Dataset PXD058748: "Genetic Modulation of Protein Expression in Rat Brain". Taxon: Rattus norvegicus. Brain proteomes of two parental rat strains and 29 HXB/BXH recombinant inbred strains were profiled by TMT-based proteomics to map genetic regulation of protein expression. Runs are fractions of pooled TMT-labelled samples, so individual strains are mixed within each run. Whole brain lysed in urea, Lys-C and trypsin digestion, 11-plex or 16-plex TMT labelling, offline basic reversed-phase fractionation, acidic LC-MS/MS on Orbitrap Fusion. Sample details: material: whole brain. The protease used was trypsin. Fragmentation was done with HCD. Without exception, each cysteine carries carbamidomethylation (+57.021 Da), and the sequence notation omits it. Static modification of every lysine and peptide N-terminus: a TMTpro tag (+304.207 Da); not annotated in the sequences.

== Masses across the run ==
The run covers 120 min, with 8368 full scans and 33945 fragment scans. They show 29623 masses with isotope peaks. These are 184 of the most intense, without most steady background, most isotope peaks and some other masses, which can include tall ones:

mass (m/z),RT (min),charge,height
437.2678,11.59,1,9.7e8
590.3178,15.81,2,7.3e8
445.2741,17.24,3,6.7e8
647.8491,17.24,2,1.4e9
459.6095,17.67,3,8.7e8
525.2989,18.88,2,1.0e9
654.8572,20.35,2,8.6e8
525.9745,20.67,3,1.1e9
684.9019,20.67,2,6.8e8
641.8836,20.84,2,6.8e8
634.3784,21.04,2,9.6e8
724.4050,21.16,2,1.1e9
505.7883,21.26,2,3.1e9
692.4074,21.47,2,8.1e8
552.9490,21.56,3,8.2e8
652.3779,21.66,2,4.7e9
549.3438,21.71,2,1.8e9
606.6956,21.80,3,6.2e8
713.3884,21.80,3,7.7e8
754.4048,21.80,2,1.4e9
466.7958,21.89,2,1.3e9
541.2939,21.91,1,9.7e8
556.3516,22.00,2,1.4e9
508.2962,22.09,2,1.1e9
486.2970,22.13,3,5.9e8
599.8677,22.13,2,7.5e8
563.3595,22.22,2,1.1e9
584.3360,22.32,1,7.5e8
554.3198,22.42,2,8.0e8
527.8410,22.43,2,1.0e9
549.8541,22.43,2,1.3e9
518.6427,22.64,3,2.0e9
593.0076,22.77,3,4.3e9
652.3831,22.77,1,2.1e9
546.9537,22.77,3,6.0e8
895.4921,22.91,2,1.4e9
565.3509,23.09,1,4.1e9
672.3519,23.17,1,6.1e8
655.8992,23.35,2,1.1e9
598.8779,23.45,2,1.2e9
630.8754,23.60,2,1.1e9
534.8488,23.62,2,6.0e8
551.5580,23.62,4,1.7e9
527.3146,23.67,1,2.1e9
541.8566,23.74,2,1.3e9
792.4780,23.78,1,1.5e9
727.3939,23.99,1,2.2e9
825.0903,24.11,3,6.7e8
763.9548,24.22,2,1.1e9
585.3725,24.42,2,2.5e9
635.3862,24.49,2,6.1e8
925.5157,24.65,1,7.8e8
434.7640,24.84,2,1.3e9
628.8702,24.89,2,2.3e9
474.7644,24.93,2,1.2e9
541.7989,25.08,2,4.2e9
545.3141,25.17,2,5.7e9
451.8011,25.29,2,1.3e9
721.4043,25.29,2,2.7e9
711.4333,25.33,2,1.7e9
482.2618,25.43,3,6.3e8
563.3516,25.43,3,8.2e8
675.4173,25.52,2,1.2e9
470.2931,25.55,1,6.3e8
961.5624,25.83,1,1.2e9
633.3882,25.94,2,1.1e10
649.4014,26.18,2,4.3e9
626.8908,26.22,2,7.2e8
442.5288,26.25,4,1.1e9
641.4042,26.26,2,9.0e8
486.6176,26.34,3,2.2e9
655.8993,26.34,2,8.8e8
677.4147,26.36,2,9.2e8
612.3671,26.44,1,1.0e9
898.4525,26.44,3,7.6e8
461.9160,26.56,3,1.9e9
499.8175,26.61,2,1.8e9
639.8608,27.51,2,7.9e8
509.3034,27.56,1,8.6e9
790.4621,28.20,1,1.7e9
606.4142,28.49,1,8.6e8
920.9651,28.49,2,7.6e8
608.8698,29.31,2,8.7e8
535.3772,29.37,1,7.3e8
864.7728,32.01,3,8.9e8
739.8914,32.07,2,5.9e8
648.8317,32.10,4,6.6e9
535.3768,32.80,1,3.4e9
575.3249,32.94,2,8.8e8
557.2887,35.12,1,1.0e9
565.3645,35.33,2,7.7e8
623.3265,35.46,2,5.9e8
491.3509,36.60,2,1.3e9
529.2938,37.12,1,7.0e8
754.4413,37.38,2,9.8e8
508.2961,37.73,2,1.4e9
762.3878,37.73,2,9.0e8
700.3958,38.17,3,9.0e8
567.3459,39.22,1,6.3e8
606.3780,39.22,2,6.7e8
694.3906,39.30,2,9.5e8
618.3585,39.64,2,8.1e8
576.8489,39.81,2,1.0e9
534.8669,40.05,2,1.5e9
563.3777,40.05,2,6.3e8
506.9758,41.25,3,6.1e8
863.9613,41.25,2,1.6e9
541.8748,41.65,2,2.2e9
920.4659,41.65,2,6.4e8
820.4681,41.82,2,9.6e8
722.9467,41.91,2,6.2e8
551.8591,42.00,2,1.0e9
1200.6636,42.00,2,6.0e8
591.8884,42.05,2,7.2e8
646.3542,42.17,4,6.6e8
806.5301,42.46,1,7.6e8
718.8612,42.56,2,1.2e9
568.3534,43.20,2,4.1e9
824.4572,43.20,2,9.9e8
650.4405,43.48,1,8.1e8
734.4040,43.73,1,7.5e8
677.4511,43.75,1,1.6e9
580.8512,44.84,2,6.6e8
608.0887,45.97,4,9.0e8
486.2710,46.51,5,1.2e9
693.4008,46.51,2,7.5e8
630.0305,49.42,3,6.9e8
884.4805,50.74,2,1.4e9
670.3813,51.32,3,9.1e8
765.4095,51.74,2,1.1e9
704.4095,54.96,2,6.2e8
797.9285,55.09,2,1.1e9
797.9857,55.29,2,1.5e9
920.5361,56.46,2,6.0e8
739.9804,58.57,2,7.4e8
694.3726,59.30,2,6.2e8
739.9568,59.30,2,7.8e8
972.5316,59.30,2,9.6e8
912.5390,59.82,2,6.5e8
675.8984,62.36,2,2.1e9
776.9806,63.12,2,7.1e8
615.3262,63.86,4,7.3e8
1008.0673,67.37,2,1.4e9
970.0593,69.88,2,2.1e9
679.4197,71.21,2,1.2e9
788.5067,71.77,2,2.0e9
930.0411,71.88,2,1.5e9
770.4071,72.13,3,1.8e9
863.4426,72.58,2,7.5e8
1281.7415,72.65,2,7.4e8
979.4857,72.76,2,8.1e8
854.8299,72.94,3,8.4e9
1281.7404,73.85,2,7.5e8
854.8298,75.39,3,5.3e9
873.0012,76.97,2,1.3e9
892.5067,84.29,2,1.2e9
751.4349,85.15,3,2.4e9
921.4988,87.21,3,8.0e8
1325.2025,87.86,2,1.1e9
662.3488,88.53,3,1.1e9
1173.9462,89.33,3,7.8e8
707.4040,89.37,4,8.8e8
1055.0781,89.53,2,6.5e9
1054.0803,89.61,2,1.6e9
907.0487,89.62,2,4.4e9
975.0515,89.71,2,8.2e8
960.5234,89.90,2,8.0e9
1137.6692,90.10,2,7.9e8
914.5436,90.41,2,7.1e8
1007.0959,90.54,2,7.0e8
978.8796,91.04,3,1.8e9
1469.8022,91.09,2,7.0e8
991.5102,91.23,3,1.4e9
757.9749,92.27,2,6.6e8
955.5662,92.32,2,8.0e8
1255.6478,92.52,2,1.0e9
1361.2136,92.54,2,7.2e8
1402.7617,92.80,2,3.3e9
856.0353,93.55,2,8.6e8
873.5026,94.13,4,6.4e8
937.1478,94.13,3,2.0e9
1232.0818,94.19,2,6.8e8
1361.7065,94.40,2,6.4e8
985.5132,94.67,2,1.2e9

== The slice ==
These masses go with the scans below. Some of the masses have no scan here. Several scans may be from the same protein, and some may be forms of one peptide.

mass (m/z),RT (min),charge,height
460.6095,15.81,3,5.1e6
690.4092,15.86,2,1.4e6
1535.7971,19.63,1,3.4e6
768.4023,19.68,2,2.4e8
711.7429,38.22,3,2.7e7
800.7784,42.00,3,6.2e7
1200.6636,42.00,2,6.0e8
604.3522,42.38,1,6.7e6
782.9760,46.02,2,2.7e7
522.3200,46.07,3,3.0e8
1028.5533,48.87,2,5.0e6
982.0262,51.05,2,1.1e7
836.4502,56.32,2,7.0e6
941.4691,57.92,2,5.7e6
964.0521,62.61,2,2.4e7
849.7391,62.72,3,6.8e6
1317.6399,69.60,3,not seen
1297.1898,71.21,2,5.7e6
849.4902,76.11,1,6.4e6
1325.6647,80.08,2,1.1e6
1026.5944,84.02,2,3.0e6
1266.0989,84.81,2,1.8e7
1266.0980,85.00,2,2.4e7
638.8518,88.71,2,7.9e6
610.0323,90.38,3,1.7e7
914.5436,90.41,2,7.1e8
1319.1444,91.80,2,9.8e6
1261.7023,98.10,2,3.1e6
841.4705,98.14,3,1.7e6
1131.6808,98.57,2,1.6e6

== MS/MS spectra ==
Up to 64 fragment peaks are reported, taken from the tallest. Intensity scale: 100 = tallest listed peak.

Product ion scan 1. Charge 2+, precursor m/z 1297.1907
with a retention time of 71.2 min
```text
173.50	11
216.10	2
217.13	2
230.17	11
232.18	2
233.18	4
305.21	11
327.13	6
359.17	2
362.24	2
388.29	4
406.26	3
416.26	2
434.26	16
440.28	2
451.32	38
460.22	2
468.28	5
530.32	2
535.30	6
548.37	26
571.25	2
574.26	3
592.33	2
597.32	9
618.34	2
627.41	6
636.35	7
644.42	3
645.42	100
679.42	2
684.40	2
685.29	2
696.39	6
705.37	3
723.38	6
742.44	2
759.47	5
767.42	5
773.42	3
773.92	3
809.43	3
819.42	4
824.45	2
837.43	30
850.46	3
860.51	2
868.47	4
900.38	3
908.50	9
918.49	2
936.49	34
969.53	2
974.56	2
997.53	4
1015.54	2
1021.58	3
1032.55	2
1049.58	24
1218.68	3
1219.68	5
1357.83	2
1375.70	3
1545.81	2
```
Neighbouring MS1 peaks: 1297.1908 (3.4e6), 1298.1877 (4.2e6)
Ions assigned: y1 (451.32) | y2 (548.37) | y3 (645.42) | y4 (759.47) | y5 (860.51) | y6 (974.56) | y8 (1218.68) | b1 (434.26) | b2 (535.30) | b3 (636.35) | b4 (723.38) | b5 (837.43) | b6 (936.49) | b7 (1049.58) | b10 (1375.70) | y3-H2O (627.41) | y4-NH3 (742.44) | b3-H2O (618.34) | b4-H2O (705.37) | b5-H2O (819.42) | b6-H2O (918.49) | b7-NH3 (1032.55) | a1 (406.26) | a5 (809.43) | a6 (908.50) | a7 (1021.58) | int NT (216.10) | int PND (327.13) | int PFN (359.17) | int PFNT (460.22) | int PNDPF (571.25) | int PFNTN (574.26) | int PNDPFN (685.29) | intact tag (305.21) | y8 13C (1219.68)
Top candidate: ETTSNVLPNDPFNTNPPK
Probability correct: 0.99

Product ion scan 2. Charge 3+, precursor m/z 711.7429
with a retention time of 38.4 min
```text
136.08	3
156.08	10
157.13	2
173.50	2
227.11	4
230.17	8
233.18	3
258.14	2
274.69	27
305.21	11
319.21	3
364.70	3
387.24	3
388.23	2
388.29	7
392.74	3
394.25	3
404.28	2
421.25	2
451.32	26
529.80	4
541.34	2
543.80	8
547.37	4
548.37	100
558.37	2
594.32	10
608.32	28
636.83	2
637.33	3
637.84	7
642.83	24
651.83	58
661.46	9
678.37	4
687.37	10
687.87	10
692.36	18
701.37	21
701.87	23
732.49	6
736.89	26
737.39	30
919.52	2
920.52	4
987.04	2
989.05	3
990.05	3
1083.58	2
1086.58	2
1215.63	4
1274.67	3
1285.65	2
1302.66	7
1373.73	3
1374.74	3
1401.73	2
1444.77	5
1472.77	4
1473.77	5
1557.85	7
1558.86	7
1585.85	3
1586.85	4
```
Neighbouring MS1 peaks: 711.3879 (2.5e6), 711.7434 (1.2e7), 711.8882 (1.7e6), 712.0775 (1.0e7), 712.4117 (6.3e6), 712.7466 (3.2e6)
Ions assigned: y1 (451.32) | y2 (548.37) | y2²⁺ (274.69) | y3 (661.46) | y4 (732.49) | b2 (558.37) | b4²⁺ (392.74) | b7 (1086.58) | b7²⁺ (543.80) | b8 (1215.63) | b8²⁺ (608.32) | b9 (1302.66) | b9²⁺ (651.83) | b10 (1401.73) | b10²⁺ (701.37) | b11 (1472.77) | b11²⁺ (736.89) | b12 (1585.85) | y12-H2O (1557.85) | b2-NH3 (541.34) | b3-H2O²⁺ (319.21) | b9-H2O²⁺ (642.83) | b10-H2O²⁺ (692.36) | a9 (1274.67) | a10 (1373.73) | a11 (1444.77) | int SVA (258.14) | intact tag (305.21) | b10²⁺ 13C (701.87) | b11²⁺ 13C (737.39) | a10 13C (1374.74) | b11 13C (1473.77) | y12-H2O 13C (1558.86) | b12 13C (1586.85)
Top candidate: PRPESSQESVALPK
Probability correct: 0.90

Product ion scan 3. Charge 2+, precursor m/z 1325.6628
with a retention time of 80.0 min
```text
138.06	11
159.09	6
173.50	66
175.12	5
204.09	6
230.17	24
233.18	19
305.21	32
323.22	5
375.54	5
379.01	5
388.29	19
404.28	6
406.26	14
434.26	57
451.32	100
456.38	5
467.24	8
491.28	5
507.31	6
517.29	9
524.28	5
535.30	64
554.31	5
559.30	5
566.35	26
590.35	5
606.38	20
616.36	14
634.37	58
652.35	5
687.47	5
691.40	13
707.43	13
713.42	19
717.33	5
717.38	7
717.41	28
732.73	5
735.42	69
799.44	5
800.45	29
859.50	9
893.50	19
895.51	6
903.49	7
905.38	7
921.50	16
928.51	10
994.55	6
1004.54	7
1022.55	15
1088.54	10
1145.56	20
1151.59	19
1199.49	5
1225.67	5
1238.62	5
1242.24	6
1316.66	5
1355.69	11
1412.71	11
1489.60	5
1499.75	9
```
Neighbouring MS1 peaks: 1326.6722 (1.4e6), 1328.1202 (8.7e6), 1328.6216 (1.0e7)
Ions assigned: y1 (451.32) | y2 (566.35) | y3 (713.42) | y4 (800.45) | y5 (928.51) | y6 (1088.54) | y7 (1145.56) | y9 (1355.69) | y10 (1412.71) | y11 (1499.75) | b1 (434.26) | b2 (535.30) | b3 (634.37) | b4 (735.42) | b5 (921.50) | b6 (1022.55) | b7 (1151.59) | b8 (1238.62) | b2-H2O (517.29) | b3-H2O (616.36) | b4-H2O (717.41) | b5-H2O (903.49) | b6-H2O (1004.54) | a1 (406.26) | a2 (507.31) | a3 (606.38) | a4 (707.43) | a5 (893.50) | a6 (994.55) | parent-H2O²⁺ (1316.66) | imm(W) (159.09) | intact tag (305.21)
Top candidate: ETVTWTESGPLGCQSFDK
Probability correct: 0.99

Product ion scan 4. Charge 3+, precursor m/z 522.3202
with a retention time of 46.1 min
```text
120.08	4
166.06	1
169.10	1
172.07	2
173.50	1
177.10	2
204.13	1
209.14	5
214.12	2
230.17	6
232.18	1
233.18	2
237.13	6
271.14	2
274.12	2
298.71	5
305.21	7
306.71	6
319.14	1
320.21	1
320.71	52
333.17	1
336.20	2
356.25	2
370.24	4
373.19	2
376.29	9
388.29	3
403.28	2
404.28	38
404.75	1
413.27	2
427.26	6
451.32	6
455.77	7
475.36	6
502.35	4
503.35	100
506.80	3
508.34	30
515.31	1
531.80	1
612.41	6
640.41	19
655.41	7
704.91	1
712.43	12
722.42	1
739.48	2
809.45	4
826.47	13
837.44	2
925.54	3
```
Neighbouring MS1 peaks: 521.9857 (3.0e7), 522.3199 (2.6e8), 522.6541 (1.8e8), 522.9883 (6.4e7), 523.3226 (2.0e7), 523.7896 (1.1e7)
Ions assigned: y1 (451.32) | y2 (508.34) | y3 (655.41) | y4 (712.43) | y5 (826.47) | y6 (925.54) | y7²⁺ (531.80) | b1 (404.28) | b2 (503.35) | b3 (640.41) | b3²⁺ (320.71) | b4 (739.48) | b4²⁺ (370.24) | b5²⁺ (427.26) | b6²⁺ (455.77) | y5-NH3 (809.45) | a1 (376.29) | a2 (475.36) | a3 (612.41) | int NG (172.07) | int VH-CO (209.14) | int VN (214.12) | int VH (237.13) | int VNG (271.14) | int NGF (319.14) | int VHV (336.20) | imm(F) (120.08) | intact tag (305.21)
Top candidate: VVHVNGFGK
Probability correct: 0.99

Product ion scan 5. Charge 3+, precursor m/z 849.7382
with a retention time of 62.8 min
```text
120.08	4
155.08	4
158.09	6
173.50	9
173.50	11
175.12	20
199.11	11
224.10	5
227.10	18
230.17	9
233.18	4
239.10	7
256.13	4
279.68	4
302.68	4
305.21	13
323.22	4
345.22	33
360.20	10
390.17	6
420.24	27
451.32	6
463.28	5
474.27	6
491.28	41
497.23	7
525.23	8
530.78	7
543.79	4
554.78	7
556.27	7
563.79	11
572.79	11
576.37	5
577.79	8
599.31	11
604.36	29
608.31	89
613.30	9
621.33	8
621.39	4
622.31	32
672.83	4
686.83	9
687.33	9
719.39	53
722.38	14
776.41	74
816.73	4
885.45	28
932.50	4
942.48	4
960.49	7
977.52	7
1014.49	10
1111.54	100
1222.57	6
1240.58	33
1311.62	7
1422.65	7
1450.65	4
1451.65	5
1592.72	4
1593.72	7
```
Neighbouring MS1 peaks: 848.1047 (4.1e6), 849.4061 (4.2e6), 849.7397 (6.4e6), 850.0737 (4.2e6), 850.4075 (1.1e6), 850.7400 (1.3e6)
Ions assigned: y1 (175.12) | y3 (345.22) | y4 (474.27) | y5 (621.33) | y6 (722.38) | y7 (885.45) | y8 (1014.49) | y9 (1111.54) | y9²⁺ (556.27) | y10 (1240.58) | y11 (1311.62) | b1 (420.24) | b2 (491.28) | b3 (604.36) | b4 (719.39) | b5 (776.41) | b7 (960.49) | y1-NH3 (158.09) | y10-H2O (1222.57) | y12-H2O (1422.65) | b7-H2O (942.48) | a2 (463.28) | a3 (576.37) | a7 (932.50) | int GP (155.08) | int EP-CO (199.11) | int EP (227.10) | int PEY (390.17) | imm(F) (120.08) | intact tag (305.21)
Top candidate: DALDGPSM[Oxidation]EAEPEYTFEGLR
Probability correct: 0.90

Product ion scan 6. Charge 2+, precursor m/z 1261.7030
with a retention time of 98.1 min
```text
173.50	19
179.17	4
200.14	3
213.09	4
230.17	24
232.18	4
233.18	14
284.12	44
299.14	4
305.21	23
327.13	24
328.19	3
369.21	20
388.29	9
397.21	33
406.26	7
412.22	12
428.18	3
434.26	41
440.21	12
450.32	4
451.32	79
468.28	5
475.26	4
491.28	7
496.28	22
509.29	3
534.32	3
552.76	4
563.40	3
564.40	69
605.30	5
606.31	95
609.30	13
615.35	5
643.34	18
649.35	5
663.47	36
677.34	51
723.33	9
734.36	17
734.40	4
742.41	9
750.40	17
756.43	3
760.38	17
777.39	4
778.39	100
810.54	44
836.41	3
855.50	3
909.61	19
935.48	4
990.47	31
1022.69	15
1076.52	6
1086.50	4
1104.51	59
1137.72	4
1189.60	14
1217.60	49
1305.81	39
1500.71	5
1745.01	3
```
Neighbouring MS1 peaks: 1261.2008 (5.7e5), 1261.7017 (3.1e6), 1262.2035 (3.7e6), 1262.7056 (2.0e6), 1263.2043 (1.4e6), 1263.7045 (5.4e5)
Ions assigned: y1 (451.32) | y2 (564.40) | y3 (663.47) | y4 (810.54) | y5 (909.61) | y6 (1022.69) | y7 (1137.72) | y9 (1305.81) | y13 (1745.01) | b1 (434.26) | b2 (491.28) | b3 (606.31) | b4 (677.34) | b5 (778.39) | b7 (990.47) | b8 (1104.51) | b9 (1217.60) | b12 (1500.71) | b5-H2O (760.38) | b8-H2O (1086.50) | a1 (406.26) | a4 (649.35) | a5 (750.40) | a8 (1076.52) | a9 (1189.60) | int PD (213.09) | int PAD (284.12) | int PDN (327.13) | int DIV (328.19) | int IPAD (397.21) | int TPDN (428.18) | int PDNI (440.21) | int DIVF (475.26) | int PADIV (496.28) | int PADIVF (643.34) | intact tag (305.21)
Top candidate: EGDATPDNIPADIVFVLK
Probability correct: 0.99

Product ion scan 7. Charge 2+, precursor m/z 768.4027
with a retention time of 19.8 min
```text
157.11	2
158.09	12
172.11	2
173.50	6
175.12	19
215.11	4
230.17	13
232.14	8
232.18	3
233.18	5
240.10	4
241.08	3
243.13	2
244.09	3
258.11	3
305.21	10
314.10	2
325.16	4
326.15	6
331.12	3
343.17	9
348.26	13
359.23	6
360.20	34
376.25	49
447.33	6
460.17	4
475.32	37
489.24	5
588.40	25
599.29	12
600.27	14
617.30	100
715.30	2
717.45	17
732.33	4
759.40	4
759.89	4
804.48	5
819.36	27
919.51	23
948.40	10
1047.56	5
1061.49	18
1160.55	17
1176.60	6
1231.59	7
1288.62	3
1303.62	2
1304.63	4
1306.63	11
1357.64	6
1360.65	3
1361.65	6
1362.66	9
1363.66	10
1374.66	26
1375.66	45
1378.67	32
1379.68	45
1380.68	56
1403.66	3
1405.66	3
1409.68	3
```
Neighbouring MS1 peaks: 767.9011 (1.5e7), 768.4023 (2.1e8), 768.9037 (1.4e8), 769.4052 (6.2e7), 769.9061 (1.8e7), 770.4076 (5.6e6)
Ions assigned: y1 (175.12) | y2 (232.14) | y3 (360.20) | y4 (489.24) | y5 (617.30) | y6 (732.33) | y7 (819.36) | y8 (948.40) | y9 (1061.49) | y10 (1160.55) | b1 (376.25) | b2 (475.32) | b3 (588.40) | b4 (717.45) | b5 (804.48) | b6 (919.51) | b7 (1047.56) | b8 (1176.60) | y1-H2O (157.11) | y1-NH3 (158.09) | y2-NH3 (215.11) | y3-NH3 (343.17) | y5-H2O (599.29) | y5-NH3 (600.27) | y6-NH3 (715.30) | a1 (348.26) | a2 (447.33) | parent-H2O²⁺ (759.40) | parent-NH3²⁺ (759.89) | int QE-H2O (240.10) | int IE (243.13) | int DQ (244.09) | int QE (258.11) | int SDQ (331.12) | int ESDQ (460.17) | intact tag (305.21)
Top candidate: AVIESDQEQGR
Probability correct: 0.99

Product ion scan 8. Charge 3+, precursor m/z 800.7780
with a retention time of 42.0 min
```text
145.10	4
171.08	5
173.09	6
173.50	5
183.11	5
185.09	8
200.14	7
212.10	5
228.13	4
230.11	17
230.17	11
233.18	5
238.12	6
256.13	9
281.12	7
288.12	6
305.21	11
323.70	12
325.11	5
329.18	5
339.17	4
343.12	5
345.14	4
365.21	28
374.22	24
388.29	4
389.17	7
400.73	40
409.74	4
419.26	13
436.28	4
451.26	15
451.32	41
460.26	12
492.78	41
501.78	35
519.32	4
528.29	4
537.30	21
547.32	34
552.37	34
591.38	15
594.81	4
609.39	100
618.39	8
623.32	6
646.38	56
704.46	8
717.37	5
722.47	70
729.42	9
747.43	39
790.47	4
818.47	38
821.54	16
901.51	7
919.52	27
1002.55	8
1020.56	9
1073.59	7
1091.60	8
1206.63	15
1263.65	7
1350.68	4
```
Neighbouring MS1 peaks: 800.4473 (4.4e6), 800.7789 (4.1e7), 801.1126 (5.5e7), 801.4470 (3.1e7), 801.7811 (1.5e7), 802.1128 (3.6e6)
Ions assigned: y1 (451.32) | y2 (552.37) | y3 (609.39) | y4 (722.47) | y5 (821.54) | b1 (419.26) | b2 (547.32) | b3 (646.38) | b4 (747.43) | b5 (818.47) | b6 (919.52) | b7 (1020.56) | b8 (1091.60) | b9 (1206.63) | b10 (1263.65) | b11 (1350.68) | y3-H2O (591.38) | y4-H2O (704.46) | b4-H2O (729.42) | b6-H2O (901.51) | b7-H2O (1002.55) | b8-H2O (1073.59) | a2 (519.32) | a3 (618.39) | a5 (790.47) | int TA-CO (145.10) | int TA (173.09) | int QV-CO (200.14) | int TQ-H2O (212.10) | int QV (228.13) | int TQ (230.11) | int TAD (288.12) | int QVT (329.18) | int TADG (345.14) | int TTAD (389.17) | intact tag (305.21)
Top candidate: NQVTATTADGSTQVIGTK
Probability correct: 0.99

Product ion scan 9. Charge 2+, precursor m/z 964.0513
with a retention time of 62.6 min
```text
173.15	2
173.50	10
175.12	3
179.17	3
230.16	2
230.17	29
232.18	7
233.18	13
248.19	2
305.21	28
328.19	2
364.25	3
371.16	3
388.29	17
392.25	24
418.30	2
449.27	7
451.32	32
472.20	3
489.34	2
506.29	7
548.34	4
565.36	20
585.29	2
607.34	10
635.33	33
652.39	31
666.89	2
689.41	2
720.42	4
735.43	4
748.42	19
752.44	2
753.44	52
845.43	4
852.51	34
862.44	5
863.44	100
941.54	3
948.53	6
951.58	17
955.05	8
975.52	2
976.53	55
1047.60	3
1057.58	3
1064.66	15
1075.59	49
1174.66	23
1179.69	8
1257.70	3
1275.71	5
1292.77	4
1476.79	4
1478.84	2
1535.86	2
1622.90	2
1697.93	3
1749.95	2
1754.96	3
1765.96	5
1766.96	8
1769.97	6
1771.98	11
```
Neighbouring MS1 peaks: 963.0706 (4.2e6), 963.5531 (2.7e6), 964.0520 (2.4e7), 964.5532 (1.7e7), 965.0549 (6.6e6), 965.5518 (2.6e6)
Ions assigned: y1 (451.32) | y2 (565.36) | y3 (652.39) | y4 (753.44) | y5 (852.51) | y6 (951.58) | y7 (1064.66) | y8 (1179.69) | y9 (1292.77) | y11 (1478.84) | y12 (1535.86) | b1 (392.25) | b2 (449.27) | b3 (506.29) | b4 (635.33) | b5 (748.42) | b6 (863.44) | b7 (976.53) | b8 (1075.59) | b9 (1174.66) | b10 (1275.71) | b12 (1476.79) | y2-NH3 (548.34) | y4-H2O (735.43) | b6-H2O (845.43) | b8-H2O (1057.58) | b10-H2O (1257.70) | a1 (364.25) | a4 (607.34) | a5 (720.42) | a7 (948.53) | a8 (1047.60) | parent-H2O²⁺ (955.05) | int DIV (328.19) | intact tag (305.21)
Top candidate: SGGELDIVVTSNK
Probability correct: 0.99

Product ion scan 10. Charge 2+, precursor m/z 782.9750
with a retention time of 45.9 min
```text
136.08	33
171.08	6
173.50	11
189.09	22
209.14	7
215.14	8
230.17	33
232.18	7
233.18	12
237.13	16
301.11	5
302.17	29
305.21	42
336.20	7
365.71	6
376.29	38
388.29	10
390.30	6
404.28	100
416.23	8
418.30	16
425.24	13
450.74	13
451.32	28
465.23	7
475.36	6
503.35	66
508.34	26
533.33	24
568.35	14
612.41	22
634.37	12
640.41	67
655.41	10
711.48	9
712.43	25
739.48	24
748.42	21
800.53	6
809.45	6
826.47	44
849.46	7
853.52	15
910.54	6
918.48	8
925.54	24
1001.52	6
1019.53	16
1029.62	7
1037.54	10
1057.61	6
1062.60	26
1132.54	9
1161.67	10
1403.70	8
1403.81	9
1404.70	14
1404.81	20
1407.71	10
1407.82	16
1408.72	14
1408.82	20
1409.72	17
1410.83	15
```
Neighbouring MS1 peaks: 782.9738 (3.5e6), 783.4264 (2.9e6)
The same neutral mass as scan 4, at another charge and at about the same time. The peaks in common include that scan's b3, b4, y1, y2, y3, y4, y5 and y6.
Ions assigned: y1 (451.32) | y2 (508.34) | y3 (655.41) | y4 (712.43) | y5 (826.47) | y6 (925.54) | y7 (1062.60) | y8 (1161.67) | b1 (404.28) | b2 (503.35) | b3 (640.41) | b4 (739.48) | b5 (853.52) | b6 (910.54) | b7 (1057.61) | y5-NH3 (809.45) | a1 (376.29) | a2 (475.36) | a3 (612.41) | a4 (711.48) | a7 (1029.62) | int VH-CO (209.14) | int VH (237.13) | int VHV (336.20) | intact tag (305.21)
Top candidate: VVHVNGFGK
Probability correct: 0.99

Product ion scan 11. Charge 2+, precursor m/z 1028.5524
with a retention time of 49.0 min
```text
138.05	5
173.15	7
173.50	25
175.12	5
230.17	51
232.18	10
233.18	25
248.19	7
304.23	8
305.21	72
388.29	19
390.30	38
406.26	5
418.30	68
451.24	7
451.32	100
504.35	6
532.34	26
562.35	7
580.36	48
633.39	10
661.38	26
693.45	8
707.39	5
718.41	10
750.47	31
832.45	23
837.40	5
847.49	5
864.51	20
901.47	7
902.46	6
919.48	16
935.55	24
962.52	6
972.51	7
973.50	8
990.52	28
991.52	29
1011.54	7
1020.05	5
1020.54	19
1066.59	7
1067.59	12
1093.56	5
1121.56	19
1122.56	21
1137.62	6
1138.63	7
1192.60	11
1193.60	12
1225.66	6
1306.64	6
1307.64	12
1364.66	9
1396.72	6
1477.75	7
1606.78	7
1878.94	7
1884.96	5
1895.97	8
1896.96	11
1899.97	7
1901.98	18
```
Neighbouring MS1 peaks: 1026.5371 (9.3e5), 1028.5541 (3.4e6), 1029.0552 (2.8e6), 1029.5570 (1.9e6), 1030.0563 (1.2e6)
Ions assigned: y1 (451.32) | y2 (580.36) | y3 (693.45) | y4 (750.47) | y5 (864.51) | y6 (935.55) | y7 (1066.59) | y8 (1137.62) | b1 (418.30) | b2 (532.34) | b3 (661.38) | b4 (718.41) | b5 (832.45) | b6 (919.48) | b7 (990.52) | b8 (1121.56) | b9 (1192.60) | b10 (1306.64) | y2-H2O (562.35) | y5-NH3 (847.49) | b6-H2O (901.47) | b6-NH3 (902.46) | b7-H2O (972.51) | b7-NH3 (973.50) | a1 (390.30) | a2 (504.35) | a3 (633.39) | a7 (962.52) | a8 (1093.56) | parent-NH3²⁺ (1020.05) | intact tag (305.21) | b7 13C (991.52) | b8 13C (1122.56) | y8 13C (1138.63) | b9 13C (1193.60)
Top candidate: LNEGNSAMANGIEK
Probability correct: 0.99

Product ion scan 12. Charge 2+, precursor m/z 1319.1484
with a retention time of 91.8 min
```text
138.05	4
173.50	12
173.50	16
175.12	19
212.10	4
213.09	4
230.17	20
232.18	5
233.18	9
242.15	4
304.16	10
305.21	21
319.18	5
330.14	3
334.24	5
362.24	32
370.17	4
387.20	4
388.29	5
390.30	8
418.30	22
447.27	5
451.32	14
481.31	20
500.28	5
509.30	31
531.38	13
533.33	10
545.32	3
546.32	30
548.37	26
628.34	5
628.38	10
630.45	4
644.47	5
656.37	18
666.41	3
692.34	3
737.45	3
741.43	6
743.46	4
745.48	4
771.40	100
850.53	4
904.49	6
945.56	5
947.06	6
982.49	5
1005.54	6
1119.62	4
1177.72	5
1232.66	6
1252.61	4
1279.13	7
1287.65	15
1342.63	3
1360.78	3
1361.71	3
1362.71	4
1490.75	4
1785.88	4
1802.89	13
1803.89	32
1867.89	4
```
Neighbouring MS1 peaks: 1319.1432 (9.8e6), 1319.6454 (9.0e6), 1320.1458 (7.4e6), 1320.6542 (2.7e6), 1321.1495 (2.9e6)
Ions assigned: y1 (175.12) | y2 (304.16) | y5 (692.34) | b1 (362.24) | b2 (509.30) | b3 (656.37) | b4 (771.40) | b6 (982.49) | y3-CH4SO (387.20) | y4-CH4SO (500.28) | y5-CH4SO (628.34) | y6-CH4SO (741.43) | y7-CH4SO (904.49) | y8-CH4SO (1005.54) | y10-CH4SO (1232.66) | y11-CH4SO (1361.71) | y12-CH4SO (1490.75) | y15-CH4SO (1802.89) | a1 (334.24) | a2 (481.31) | a3 (628.38) | intact tag (305.21) | y11-CH4SO 13C (1362.71)
Top candidate: GFFDPNTEENLTYLQLM[Oxidation]ER
Probability correct: 0.90

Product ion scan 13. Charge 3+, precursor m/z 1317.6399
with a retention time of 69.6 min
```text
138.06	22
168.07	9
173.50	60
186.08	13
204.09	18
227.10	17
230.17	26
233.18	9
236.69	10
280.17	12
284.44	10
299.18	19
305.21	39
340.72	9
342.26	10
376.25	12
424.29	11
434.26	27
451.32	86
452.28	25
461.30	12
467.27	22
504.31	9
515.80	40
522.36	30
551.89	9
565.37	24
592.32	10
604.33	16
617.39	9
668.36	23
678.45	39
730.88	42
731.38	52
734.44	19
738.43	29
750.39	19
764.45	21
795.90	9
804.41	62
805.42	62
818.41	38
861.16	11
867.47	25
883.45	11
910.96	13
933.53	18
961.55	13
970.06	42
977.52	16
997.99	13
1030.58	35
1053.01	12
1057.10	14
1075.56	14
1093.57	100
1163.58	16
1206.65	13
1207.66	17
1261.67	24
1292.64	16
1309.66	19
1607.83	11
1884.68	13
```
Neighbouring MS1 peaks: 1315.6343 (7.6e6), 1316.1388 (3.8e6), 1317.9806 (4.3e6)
Ions assigned: y1 (451.32) | y2 (522.36) | y4 (738.43) | y5 (867.47) | y7 (1093.57) | y8 (1206.65) | b1 (434.26) | b3 (592.32) | b5 (750.39) | b7 (977.52) | b9 (1163.58) | b10 (1292.64) | y7-H2O (1075.56) | intact tag (305.21) | y8 13C (1207.66)
Top candidate: ESAGTLNGEEM[Oxidation]LFQTESSQGEGAALPEESEAK
Probability correct: 0.90

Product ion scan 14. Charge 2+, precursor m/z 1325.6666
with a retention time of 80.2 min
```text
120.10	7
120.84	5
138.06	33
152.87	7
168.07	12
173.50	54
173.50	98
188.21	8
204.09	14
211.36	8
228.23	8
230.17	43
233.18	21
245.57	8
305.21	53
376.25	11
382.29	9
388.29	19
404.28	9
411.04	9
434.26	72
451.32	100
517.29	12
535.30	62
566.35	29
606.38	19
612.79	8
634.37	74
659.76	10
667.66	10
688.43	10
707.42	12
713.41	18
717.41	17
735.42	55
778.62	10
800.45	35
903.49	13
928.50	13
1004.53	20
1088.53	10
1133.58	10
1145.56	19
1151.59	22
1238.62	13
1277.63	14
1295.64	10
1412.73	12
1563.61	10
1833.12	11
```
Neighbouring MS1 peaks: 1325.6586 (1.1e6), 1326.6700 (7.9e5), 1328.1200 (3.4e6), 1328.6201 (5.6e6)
Same precursor as scan 3 and at about the same time. Recurring here: scan 3's y1, y2, y3, y4, y5, y6, y7 and y10.
Ions assigned: y1 (451.32) | y2 (566.35) | y3 (713.41) | y4 (800.45) | y5 (928.50) | y6 (1088.53) | y7 (1145.56) | y10 (1412.73) | b1 (434.26) | b2 (535.30) | b3 (634.37) | b4 (735.42) | b7 (1151.59) | b8 (1238.62) | b9 (1295.64) | b2-H2O (517.29) | b4-H2O (717.41) | b5-H2O (903.49) | b6-H2O (1004.53) | b7-H2O (1133.58) | b9-H2O (1277.63) | a3 (606.38) | a4 (707.42) | intact tag (305.21)
Top candidate: ETVTWTESGPLGCQSFDK
Probability correct: 0.99

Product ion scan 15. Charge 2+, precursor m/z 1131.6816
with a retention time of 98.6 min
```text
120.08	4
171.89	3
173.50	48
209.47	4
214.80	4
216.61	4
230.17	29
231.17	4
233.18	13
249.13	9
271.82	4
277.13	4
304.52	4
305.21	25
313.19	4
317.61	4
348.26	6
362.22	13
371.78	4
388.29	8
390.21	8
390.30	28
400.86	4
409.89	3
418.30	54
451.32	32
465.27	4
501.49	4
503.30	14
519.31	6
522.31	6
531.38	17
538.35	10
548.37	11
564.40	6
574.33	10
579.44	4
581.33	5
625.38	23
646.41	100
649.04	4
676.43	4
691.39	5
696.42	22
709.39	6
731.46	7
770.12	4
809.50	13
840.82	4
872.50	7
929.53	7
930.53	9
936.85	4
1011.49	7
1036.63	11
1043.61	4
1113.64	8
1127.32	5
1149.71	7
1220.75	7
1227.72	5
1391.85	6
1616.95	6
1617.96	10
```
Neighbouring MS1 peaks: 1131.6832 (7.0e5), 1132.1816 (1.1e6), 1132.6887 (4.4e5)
Ions assigned: y1 (451.32) | y2 (538.35) | y3 (625.38) | y4 (696.42) | y5 (809.50) | y8 (1036.63) | y9 (1149.71) | y10 (1220.75) | y14 (1616.95) | b1 (418.30) | b2 (531.38) | b3 (646.41) | b5 (872.50) | b6 (929.53) | b8 (1113.64) | a1 (390.30) | int ALGA (313.19) | int PEGLAL (581.33) | intact tag (305.21) | y14 13C (1617.96)
Top candidate: ILDPEGLALGAVIASSK
Probability correct: 0.99

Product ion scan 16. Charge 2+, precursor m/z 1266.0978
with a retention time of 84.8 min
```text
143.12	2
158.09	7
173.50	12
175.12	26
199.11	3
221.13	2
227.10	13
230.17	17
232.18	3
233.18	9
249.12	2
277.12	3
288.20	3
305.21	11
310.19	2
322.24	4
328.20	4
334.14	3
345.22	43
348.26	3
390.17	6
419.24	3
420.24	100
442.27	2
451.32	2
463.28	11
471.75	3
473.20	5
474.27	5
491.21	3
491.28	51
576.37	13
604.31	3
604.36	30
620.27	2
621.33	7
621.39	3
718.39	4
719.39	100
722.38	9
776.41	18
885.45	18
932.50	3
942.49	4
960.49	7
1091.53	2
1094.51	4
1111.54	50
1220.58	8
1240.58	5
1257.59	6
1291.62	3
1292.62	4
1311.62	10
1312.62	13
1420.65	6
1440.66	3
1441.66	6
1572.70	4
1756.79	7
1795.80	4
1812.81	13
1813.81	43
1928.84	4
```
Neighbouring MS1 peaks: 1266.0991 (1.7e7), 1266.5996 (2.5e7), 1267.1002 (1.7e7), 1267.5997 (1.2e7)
Compared with scan 5, the neutral mass is about 16.01 Da lighter. The peaks in common include that scan's y3, y4, y5, y6, y7, y9, y10 and y11.
Ions assigned: y1 (175.12) | y2 (288.20) | y3 (345.22) | y4 (474.27) | y5 (621.33) | y6 (722.38) | y7 (885.45) | y9 (1111.54) | y10 (1240.58) | y11 (1311.62) | y12 (1440.66) | y16 (1812.81) | b1 (420.24) | b2 (491.28) | b3 (604.36) | b4 (719.39) | b5 (776.41) | b7 (960.49) | b8 (1091.53) | b9 (1220.58) | b10 (1291.62) | b11 (1420.65) | y1-NH3 (158.09) | y3-NH3 (328.20) | y5-NH3 (604.31) | y9-NH3 (1094.51) | b7-H2O (942.49) | a2 (463.28) | a3 (576.37) | a7 (932.50) | parent-NH3²⁺ (1257.59) | int EP-CO (199.11) | int TF-CO (221.13) | int EP (227.10) | int TF (249.12) | int FE (277.12) | int FEG (334.14) | int PEY (390.17) | int PEYT (491.21) | intact tag (305.21) | b10 13C (1292.62) | y11 13C (1312.62) | y12 13C (1441.66)
Top candidate: DALDGPSMEAEPEYTFEGLR
Probability correct: 0.99

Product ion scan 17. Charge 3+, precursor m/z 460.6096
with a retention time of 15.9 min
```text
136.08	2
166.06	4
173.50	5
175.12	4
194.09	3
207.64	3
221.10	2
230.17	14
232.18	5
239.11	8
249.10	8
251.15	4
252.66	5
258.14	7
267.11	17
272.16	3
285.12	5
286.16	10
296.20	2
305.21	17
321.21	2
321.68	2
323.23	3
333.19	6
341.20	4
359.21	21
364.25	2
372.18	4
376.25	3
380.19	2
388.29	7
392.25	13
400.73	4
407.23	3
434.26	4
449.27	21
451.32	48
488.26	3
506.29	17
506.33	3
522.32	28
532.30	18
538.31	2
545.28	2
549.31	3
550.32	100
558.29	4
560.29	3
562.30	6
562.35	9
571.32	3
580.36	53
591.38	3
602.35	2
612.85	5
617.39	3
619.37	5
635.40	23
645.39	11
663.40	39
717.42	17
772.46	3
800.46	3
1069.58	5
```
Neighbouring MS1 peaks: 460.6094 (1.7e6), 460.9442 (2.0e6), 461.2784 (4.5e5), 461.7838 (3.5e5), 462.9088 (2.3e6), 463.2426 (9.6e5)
Ions assigned: y1 (451.32) | y2 (580.36) | y3 (717.42) | y3²⁺ (359.21) | b1 (392.25) | b2 (449.27) | b3 (550.32) | b4 (663.40) | b5 (800.46) | b5²⁺ (400.73) | y2-H2O (562.35) | b3-H2O (532.30) | b4-H2O (645.39) | a1 (364.25) | a3 (522.32) | a4 (635.40) | a5 (772.46) | int HE-CO (239.11) | int HE-H2O (249.10) | int IH (251.15) | int HE (267.11) | int IHE (380.19) | intact tag (305.21)
Top candidate: SGTIHEK
Probability correct: 0.99

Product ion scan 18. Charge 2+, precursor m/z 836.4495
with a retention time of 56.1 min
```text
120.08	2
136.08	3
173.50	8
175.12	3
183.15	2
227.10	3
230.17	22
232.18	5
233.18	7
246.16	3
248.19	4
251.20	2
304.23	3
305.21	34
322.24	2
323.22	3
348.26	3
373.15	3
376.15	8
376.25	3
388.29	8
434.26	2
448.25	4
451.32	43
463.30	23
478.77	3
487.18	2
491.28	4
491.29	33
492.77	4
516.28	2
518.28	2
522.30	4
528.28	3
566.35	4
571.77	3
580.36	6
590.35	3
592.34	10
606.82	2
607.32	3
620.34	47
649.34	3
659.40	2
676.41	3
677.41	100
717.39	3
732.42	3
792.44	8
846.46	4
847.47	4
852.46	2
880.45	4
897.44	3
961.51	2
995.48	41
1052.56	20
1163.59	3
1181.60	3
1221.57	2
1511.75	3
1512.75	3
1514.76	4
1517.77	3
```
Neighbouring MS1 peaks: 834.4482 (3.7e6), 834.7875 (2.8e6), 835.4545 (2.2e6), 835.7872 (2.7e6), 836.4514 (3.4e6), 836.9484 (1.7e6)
Ions assigned: y1 (451.32) | y2 (580.36) | y3 (677.41) | y4 (792.44) | y6 (1052.56) | y7 (1181.60) | b1 (491.29) | b2 (620.34) | b3 (717.39) | b4 (880.45) | b5 (995.48) | b7 (1221.57) | y3-H2O (659.40) | y7-H2O (1163.59) | a1 (463.30) | a2 (592.34) | a4 (852.46) | int EP (227.10) | int PYD (376.15) | imm(Y) (136.08) | intact tag (305.21)
Top candidate: WEPYDPEK
Probability correct: 0.99

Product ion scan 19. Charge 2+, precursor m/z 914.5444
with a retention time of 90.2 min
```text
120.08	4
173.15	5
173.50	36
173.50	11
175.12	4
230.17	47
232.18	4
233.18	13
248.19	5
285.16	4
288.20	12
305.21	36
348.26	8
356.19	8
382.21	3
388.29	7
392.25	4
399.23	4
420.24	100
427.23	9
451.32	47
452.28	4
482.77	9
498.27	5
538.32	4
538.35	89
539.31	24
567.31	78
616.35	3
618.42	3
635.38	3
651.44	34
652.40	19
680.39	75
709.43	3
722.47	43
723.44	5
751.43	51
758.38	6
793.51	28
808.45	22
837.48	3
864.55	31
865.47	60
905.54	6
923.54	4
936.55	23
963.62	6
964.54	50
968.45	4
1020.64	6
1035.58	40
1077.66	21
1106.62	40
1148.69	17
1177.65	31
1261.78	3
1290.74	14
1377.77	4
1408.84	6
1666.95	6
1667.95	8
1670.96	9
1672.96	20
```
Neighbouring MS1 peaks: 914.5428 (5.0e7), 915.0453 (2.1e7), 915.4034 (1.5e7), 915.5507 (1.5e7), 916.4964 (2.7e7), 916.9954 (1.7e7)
Ions assigned: y1 (451.32) | y2 (538.35) | y3 (651.44) | y4 (722.47) | y5 (793.51) | y6 (864.55) | y7 (963.62) | y8 (1020.64) | y9 (1077.66) | y10 (1148.69) | y11 (1261.78) | y12 (1408.84) | b1 (420.24) | b2 (567.31) | b3 (680.39) | b4 (751.43) | b5 (808.45) | b6 (865.47) | b7 (964.54) | b8 (1035.58) | b9 (1106.62) | b10 (1177.65) | b11 (1290.74) | b12 (1377.77) | a1 (392.25) | a2 (539.31) | a3 (652.40) | a4 (723.44) | a6 (837.48) | a7 (936.55) | parent-H2O²⁺ (905.54) | int AGGV (285.16) | imm(F) (120.08) | intact tag (305.21)
Top candidate: DFLAGGVAAAISK
Probability correct: 0.99

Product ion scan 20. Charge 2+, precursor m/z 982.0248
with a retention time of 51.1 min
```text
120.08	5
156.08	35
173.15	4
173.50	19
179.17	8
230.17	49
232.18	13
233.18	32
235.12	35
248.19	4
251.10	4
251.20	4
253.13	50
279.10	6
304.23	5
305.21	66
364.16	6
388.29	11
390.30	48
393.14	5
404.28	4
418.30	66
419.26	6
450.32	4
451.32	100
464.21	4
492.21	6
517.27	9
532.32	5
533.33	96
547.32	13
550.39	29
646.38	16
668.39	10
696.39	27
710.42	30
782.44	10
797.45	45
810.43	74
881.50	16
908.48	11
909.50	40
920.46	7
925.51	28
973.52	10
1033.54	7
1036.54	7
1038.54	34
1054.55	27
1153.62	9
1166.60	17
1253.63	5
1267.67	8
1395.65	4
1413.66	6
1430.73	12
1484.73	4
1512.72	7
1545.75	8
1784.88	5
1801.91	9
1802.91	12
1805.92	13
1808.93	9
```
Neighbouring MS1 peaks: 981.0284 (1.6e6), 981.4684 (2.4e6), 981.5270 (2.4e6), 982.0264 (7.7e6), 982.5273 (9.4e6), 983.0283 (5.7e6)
Ions assigned: y1 (451.32) | y2 (550.39) | y3 (710.42) | y4 (797.45) | y5 (925.51) | y6 (1054.55) | y7 (1153.62) | y8 (1267.67) | y9 (1430.73) | y10 (1545.75) | b1 (418.30) | b2 (533.33) | b3 (696.39) | b4 (810.43) | b5 (909.50) | b6 (1038.54) | b7 (1166.60) | b8 (1253.63) | b9 (1413.66) | b10 (1512.72) | y5-NH3 (908.48) | y6-H2O (1036.54) | b9-H2O (1395.65) | a1 (390.30) | a3 (668.39) | a4 (782.44) | a5 (881.50) | a10 (1484.73) | parent-NH3²⁺ (973.52) | int DY-CO (251.10) | int DY (279.10) | int DYN (393.14) | int DYNV (492.21) | intact tag (305.21)
Top candidate: IDYNVEQSCVK
Probability correct: 0.99

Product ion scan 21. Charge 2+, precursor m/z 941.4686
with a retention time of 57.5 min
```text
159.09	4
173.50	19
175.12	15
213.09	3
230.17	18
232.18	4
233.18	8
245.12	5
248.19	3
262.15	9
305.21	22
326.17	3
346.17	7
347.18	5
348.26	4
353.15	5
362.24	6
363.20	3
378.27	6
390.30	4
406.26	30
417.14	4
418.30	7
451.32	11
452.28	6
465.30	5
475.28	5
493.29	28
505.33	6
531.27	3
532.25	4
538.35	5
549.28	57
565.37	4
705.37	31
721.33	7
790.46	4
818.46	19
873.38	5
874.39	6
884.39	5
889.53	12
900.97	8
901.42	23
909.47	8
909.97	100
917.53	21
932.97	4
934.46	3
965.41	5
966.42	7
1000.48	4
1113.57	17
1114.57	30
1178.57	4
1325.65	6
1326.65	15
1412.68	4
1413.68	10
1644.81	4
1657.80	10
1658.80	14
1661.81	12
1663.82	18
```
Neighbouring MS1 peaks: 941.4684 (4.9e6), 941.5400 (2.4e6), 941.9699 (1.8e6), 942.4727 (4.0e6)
Ions assigned: y1 (175.12) | y2 (262.15) | y3 (363.20) | y4 (549.28) | y6 (721.33) | y8 (965.41) | b1 (406.26) | b2 (493.29) | b4 (705.37) | b5 (818.46) | b6 (917.53) | y2-NH3 (245.12) | y3-NH3 (346.17) | y4-H2O (531.27) | y4-NH3 (532.25) | y8-CH4SO (901.42) | y9-CH4SO (1000.48) | y10-CH4SO (1113.57) | y12-CH4SO (1325.65) | y13-CH4SO (1412.68) | b2-H2O (475.28) | a1 (378.27) | a2 (465.30) | a5 (790.46) | a6 (889.53) | parent-CH4SO²⁺ (909.47) | int PDL (326.17) | int PM[Oxidation]GD (417.14) | imm(W) (159.09) | intact tag (305.21)
Top candidate: TSPDLVPM[Oxidation]GDWTSR
Probability correct: 0.99

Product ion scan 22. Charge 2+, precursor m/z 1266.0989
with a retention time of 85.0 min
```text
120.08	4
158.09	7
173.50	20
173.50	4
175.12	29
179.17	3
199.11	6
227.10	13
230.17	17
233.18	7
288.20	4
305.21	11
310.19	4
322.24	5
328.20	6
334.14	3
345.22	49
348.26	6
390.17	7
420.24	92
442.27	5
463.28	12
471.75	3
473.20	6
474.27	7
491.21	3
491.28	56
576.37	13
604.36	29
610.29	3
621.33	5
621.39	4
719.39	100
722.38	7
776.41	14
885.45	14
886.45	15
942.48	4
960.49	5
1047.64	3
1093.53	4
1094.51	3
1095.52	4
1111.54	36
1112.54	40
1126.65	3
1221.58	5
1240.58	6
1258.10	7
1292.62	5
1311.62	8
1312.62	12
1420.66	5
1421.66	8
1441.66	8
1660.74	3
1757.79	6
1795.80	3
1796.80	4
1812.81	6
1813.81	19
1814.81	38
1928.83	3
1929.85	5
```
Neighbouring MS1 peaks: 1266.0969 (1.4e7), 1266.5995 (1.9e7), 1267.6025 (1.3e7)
The same precursor as scan 16 and at about the same time. Recurring here: that scan's y4, y5, y6, y7, y9, y10, y11 and y16.
Ions assigned: y1 (175.12) | y2 (288.20) | y3 (345.22) | y4 (474.27) | y5 (621.33) | y6 (722.38) | y7 (885.45) | y9 (1111.54) | y10 (1240.58) | y11 (1311.62) | y16 (1812.81) | b1 (420.24) | b2 (491.28) | b3 (604.36) | b4 (719.39) | b5 (776.41) | b7 (960.49) | b11 (1420.66) | y1-NH3 (158.09) | y3-NH3 (328.20) | y9-H2O (1093.53) | y9-NH3 (1094.51) | y16-NH3 (1795.80) | b7-H2O (942.48) | a2 (463.28) | a3 (576.37) | int EP-CO (199.11) | int EP (227.10) | int FEG (334.14) | int PEY (390.17) | int PEYT (491.21) | imm(F) (120.08) | intact tag (305.21) | y7 13C (886.45) | y9-NH3 13C (1095.52) | y9 13C (1112.54) | y11 13C (1312.62) | b11 13C (1421.66) | y16-NH3 13C (1796.80)
Top candidate: DALDGPSMEAEPEYTFEGLR
Probability correct: 0.99

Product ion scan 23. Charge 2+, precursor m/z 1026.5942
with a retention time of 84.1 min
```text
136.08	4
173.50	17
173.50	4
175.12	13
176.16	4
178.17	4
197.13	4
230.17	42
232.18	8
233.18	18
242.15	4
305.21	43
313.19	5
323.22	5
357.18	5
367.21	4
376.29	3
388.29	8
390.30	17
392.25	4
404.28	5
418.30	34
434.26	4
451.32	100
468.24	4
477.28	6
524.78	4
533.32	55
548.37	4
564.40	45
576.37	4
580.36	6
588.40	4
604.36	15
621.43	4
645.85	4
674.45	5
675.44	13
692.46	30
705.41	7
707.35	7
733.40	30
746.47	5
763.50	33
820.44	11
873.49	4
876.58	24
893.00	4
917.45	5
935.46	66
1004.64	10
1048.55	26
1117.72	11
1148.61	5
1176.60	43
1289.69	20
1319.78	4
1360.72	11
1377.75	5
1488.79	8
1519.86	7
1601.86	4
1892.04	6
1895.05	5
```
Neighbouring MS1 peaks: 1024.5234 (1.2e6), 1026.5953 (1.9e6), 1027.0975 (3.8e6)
Ions assigned: y1 (451.32) | y2 (564.40) | y3 (692.46) | y4 (763.50) | y5 (876.58) | y6 (1004.64) | y7 (1117.72) | y9 (1319.78) | y11 (1519.86) | b1 (418.30) | b2 (533.32) | b3 (604.36) | b4 (733.40) | b5 (820.44) | b6 (935.46) | b7 (1048.55) | b8 (1176.60) | b9 (1289.69) | b10 (1360.72) | b11 (1488.79) | b12 (1601.86) | y3-H2O (674.45) | y3-NH3 (675.44) | y4-NH3 (746.47) | b6-H2O (917.45) | a1 (390.30) | a3 (576.37) | a4 (705.41) | a8 (1148.61) | int LQ (242.15) | int QLA (313.19) | int DLQ (357.18) | intact tag (305.21)
Top candidate: LDAESDLQLAQIK
Probability correct: 0.99

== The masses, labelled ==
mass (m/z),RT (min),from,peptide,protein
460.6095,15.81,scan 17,SGTIHEK,Prrc1
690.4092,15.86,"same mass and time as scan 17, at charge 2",SGTIHEK,Prrc1
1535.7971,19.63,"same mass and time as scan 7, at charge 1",AVIESDQEQGR,Scrn1
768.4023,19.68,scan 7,AVIESDQEQGR,Scrn1
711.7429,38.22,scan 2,PRPESSQESVALPK,-
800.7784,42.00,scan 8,NQVTATTADGSTQVIGTK,Dld
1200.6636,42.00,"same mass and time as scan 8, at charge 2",NQVTATTADGSTQVIGTK,Dld
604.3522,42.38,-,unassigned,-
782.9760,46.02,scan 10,VVHVNGFGK,Dld
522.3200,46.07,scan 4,VVHVNGFGK,Dld
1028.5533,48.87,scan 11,LNEGNSAMANGIEK,Septin9
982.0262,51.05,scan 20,IDYNVEQSCVK,Stx16
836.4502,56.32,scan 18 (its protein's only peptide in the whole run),WEPYDPEK,Fam50a (rests on one peptide)
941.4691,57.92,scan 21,TSPDLVPM[Oxidation]GDWTSR,Ap2a2
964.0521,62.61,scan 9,SGGELDIVVTSNK,Prrc1
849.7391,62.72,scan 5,DALDGPSM[Oxidation]EAEPEYTFEGLR,Plec
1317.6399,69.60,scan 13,ESAGTLNGEEM[Oxidation]LFQTESSQGEGAALPEESEAK,Pbxip1
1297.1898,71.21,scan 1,ETTSNVLPNDPFNTNPPK,Znf830
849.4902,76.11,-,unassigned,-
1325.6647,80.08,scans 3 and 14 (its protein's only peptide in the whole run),ETVTWTESGPLGCQSFDK,Sphkap (rests on one peptide)
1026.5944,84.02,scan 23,LDAESDLQLAQIK,Psme4
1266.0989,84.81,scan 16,DALDGPSMEAEPEYTFEGLR,Plec
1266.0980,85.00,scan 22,DALDGPSMEAEPEYTFEGLR,Plec
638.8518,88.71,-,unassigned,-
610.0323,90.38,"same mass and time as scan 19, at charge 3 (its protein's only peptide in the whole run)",DFLAGGVAAAISK,Slc25a5 (rests on one peptide)
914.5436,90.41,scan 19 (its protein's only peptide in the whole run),DFLAGGVAAAISK,Slc25a5 (rests on one peptide)
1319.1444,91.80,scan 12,GFFDPNTEENLTYLQLM[Oxidation]ER,Plec
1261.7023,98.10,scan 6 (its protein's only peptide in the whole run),EGDATPDNIPADIVFVLK,Dnajb5 (rests on one peptide)
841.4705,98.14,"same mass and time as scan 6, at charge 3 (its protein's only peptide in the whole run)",EGDATPDNIPADIVFVLK,Dnajb5 (rests on one peptide)
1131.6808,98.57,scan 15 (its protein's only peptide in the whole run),ILDPEGLALGAVIASSK,Ftsj3 (rests on one peptide)

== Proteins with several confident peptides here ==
- Scans 4, 8 and 10: 2 peptides of Dihydrolipoyl dehydrogenase, mitochondrial (Dld, Q6P6R2). These scans cover residues 147-155 and 160-177 of its 509 residues.
- Scans 5, 12, 16 and 22: 2 peptides of Plectin (Plec, P30427). These scans cover residues 2771-2790 and 4229-4247 of its 4687 residues.
- Scans 9 and 17: 2 peptides of Protein PRRC1 (Prrc1, Q3T1I4). These scans cover residues 252-264 and 317-323 of its 443 residues.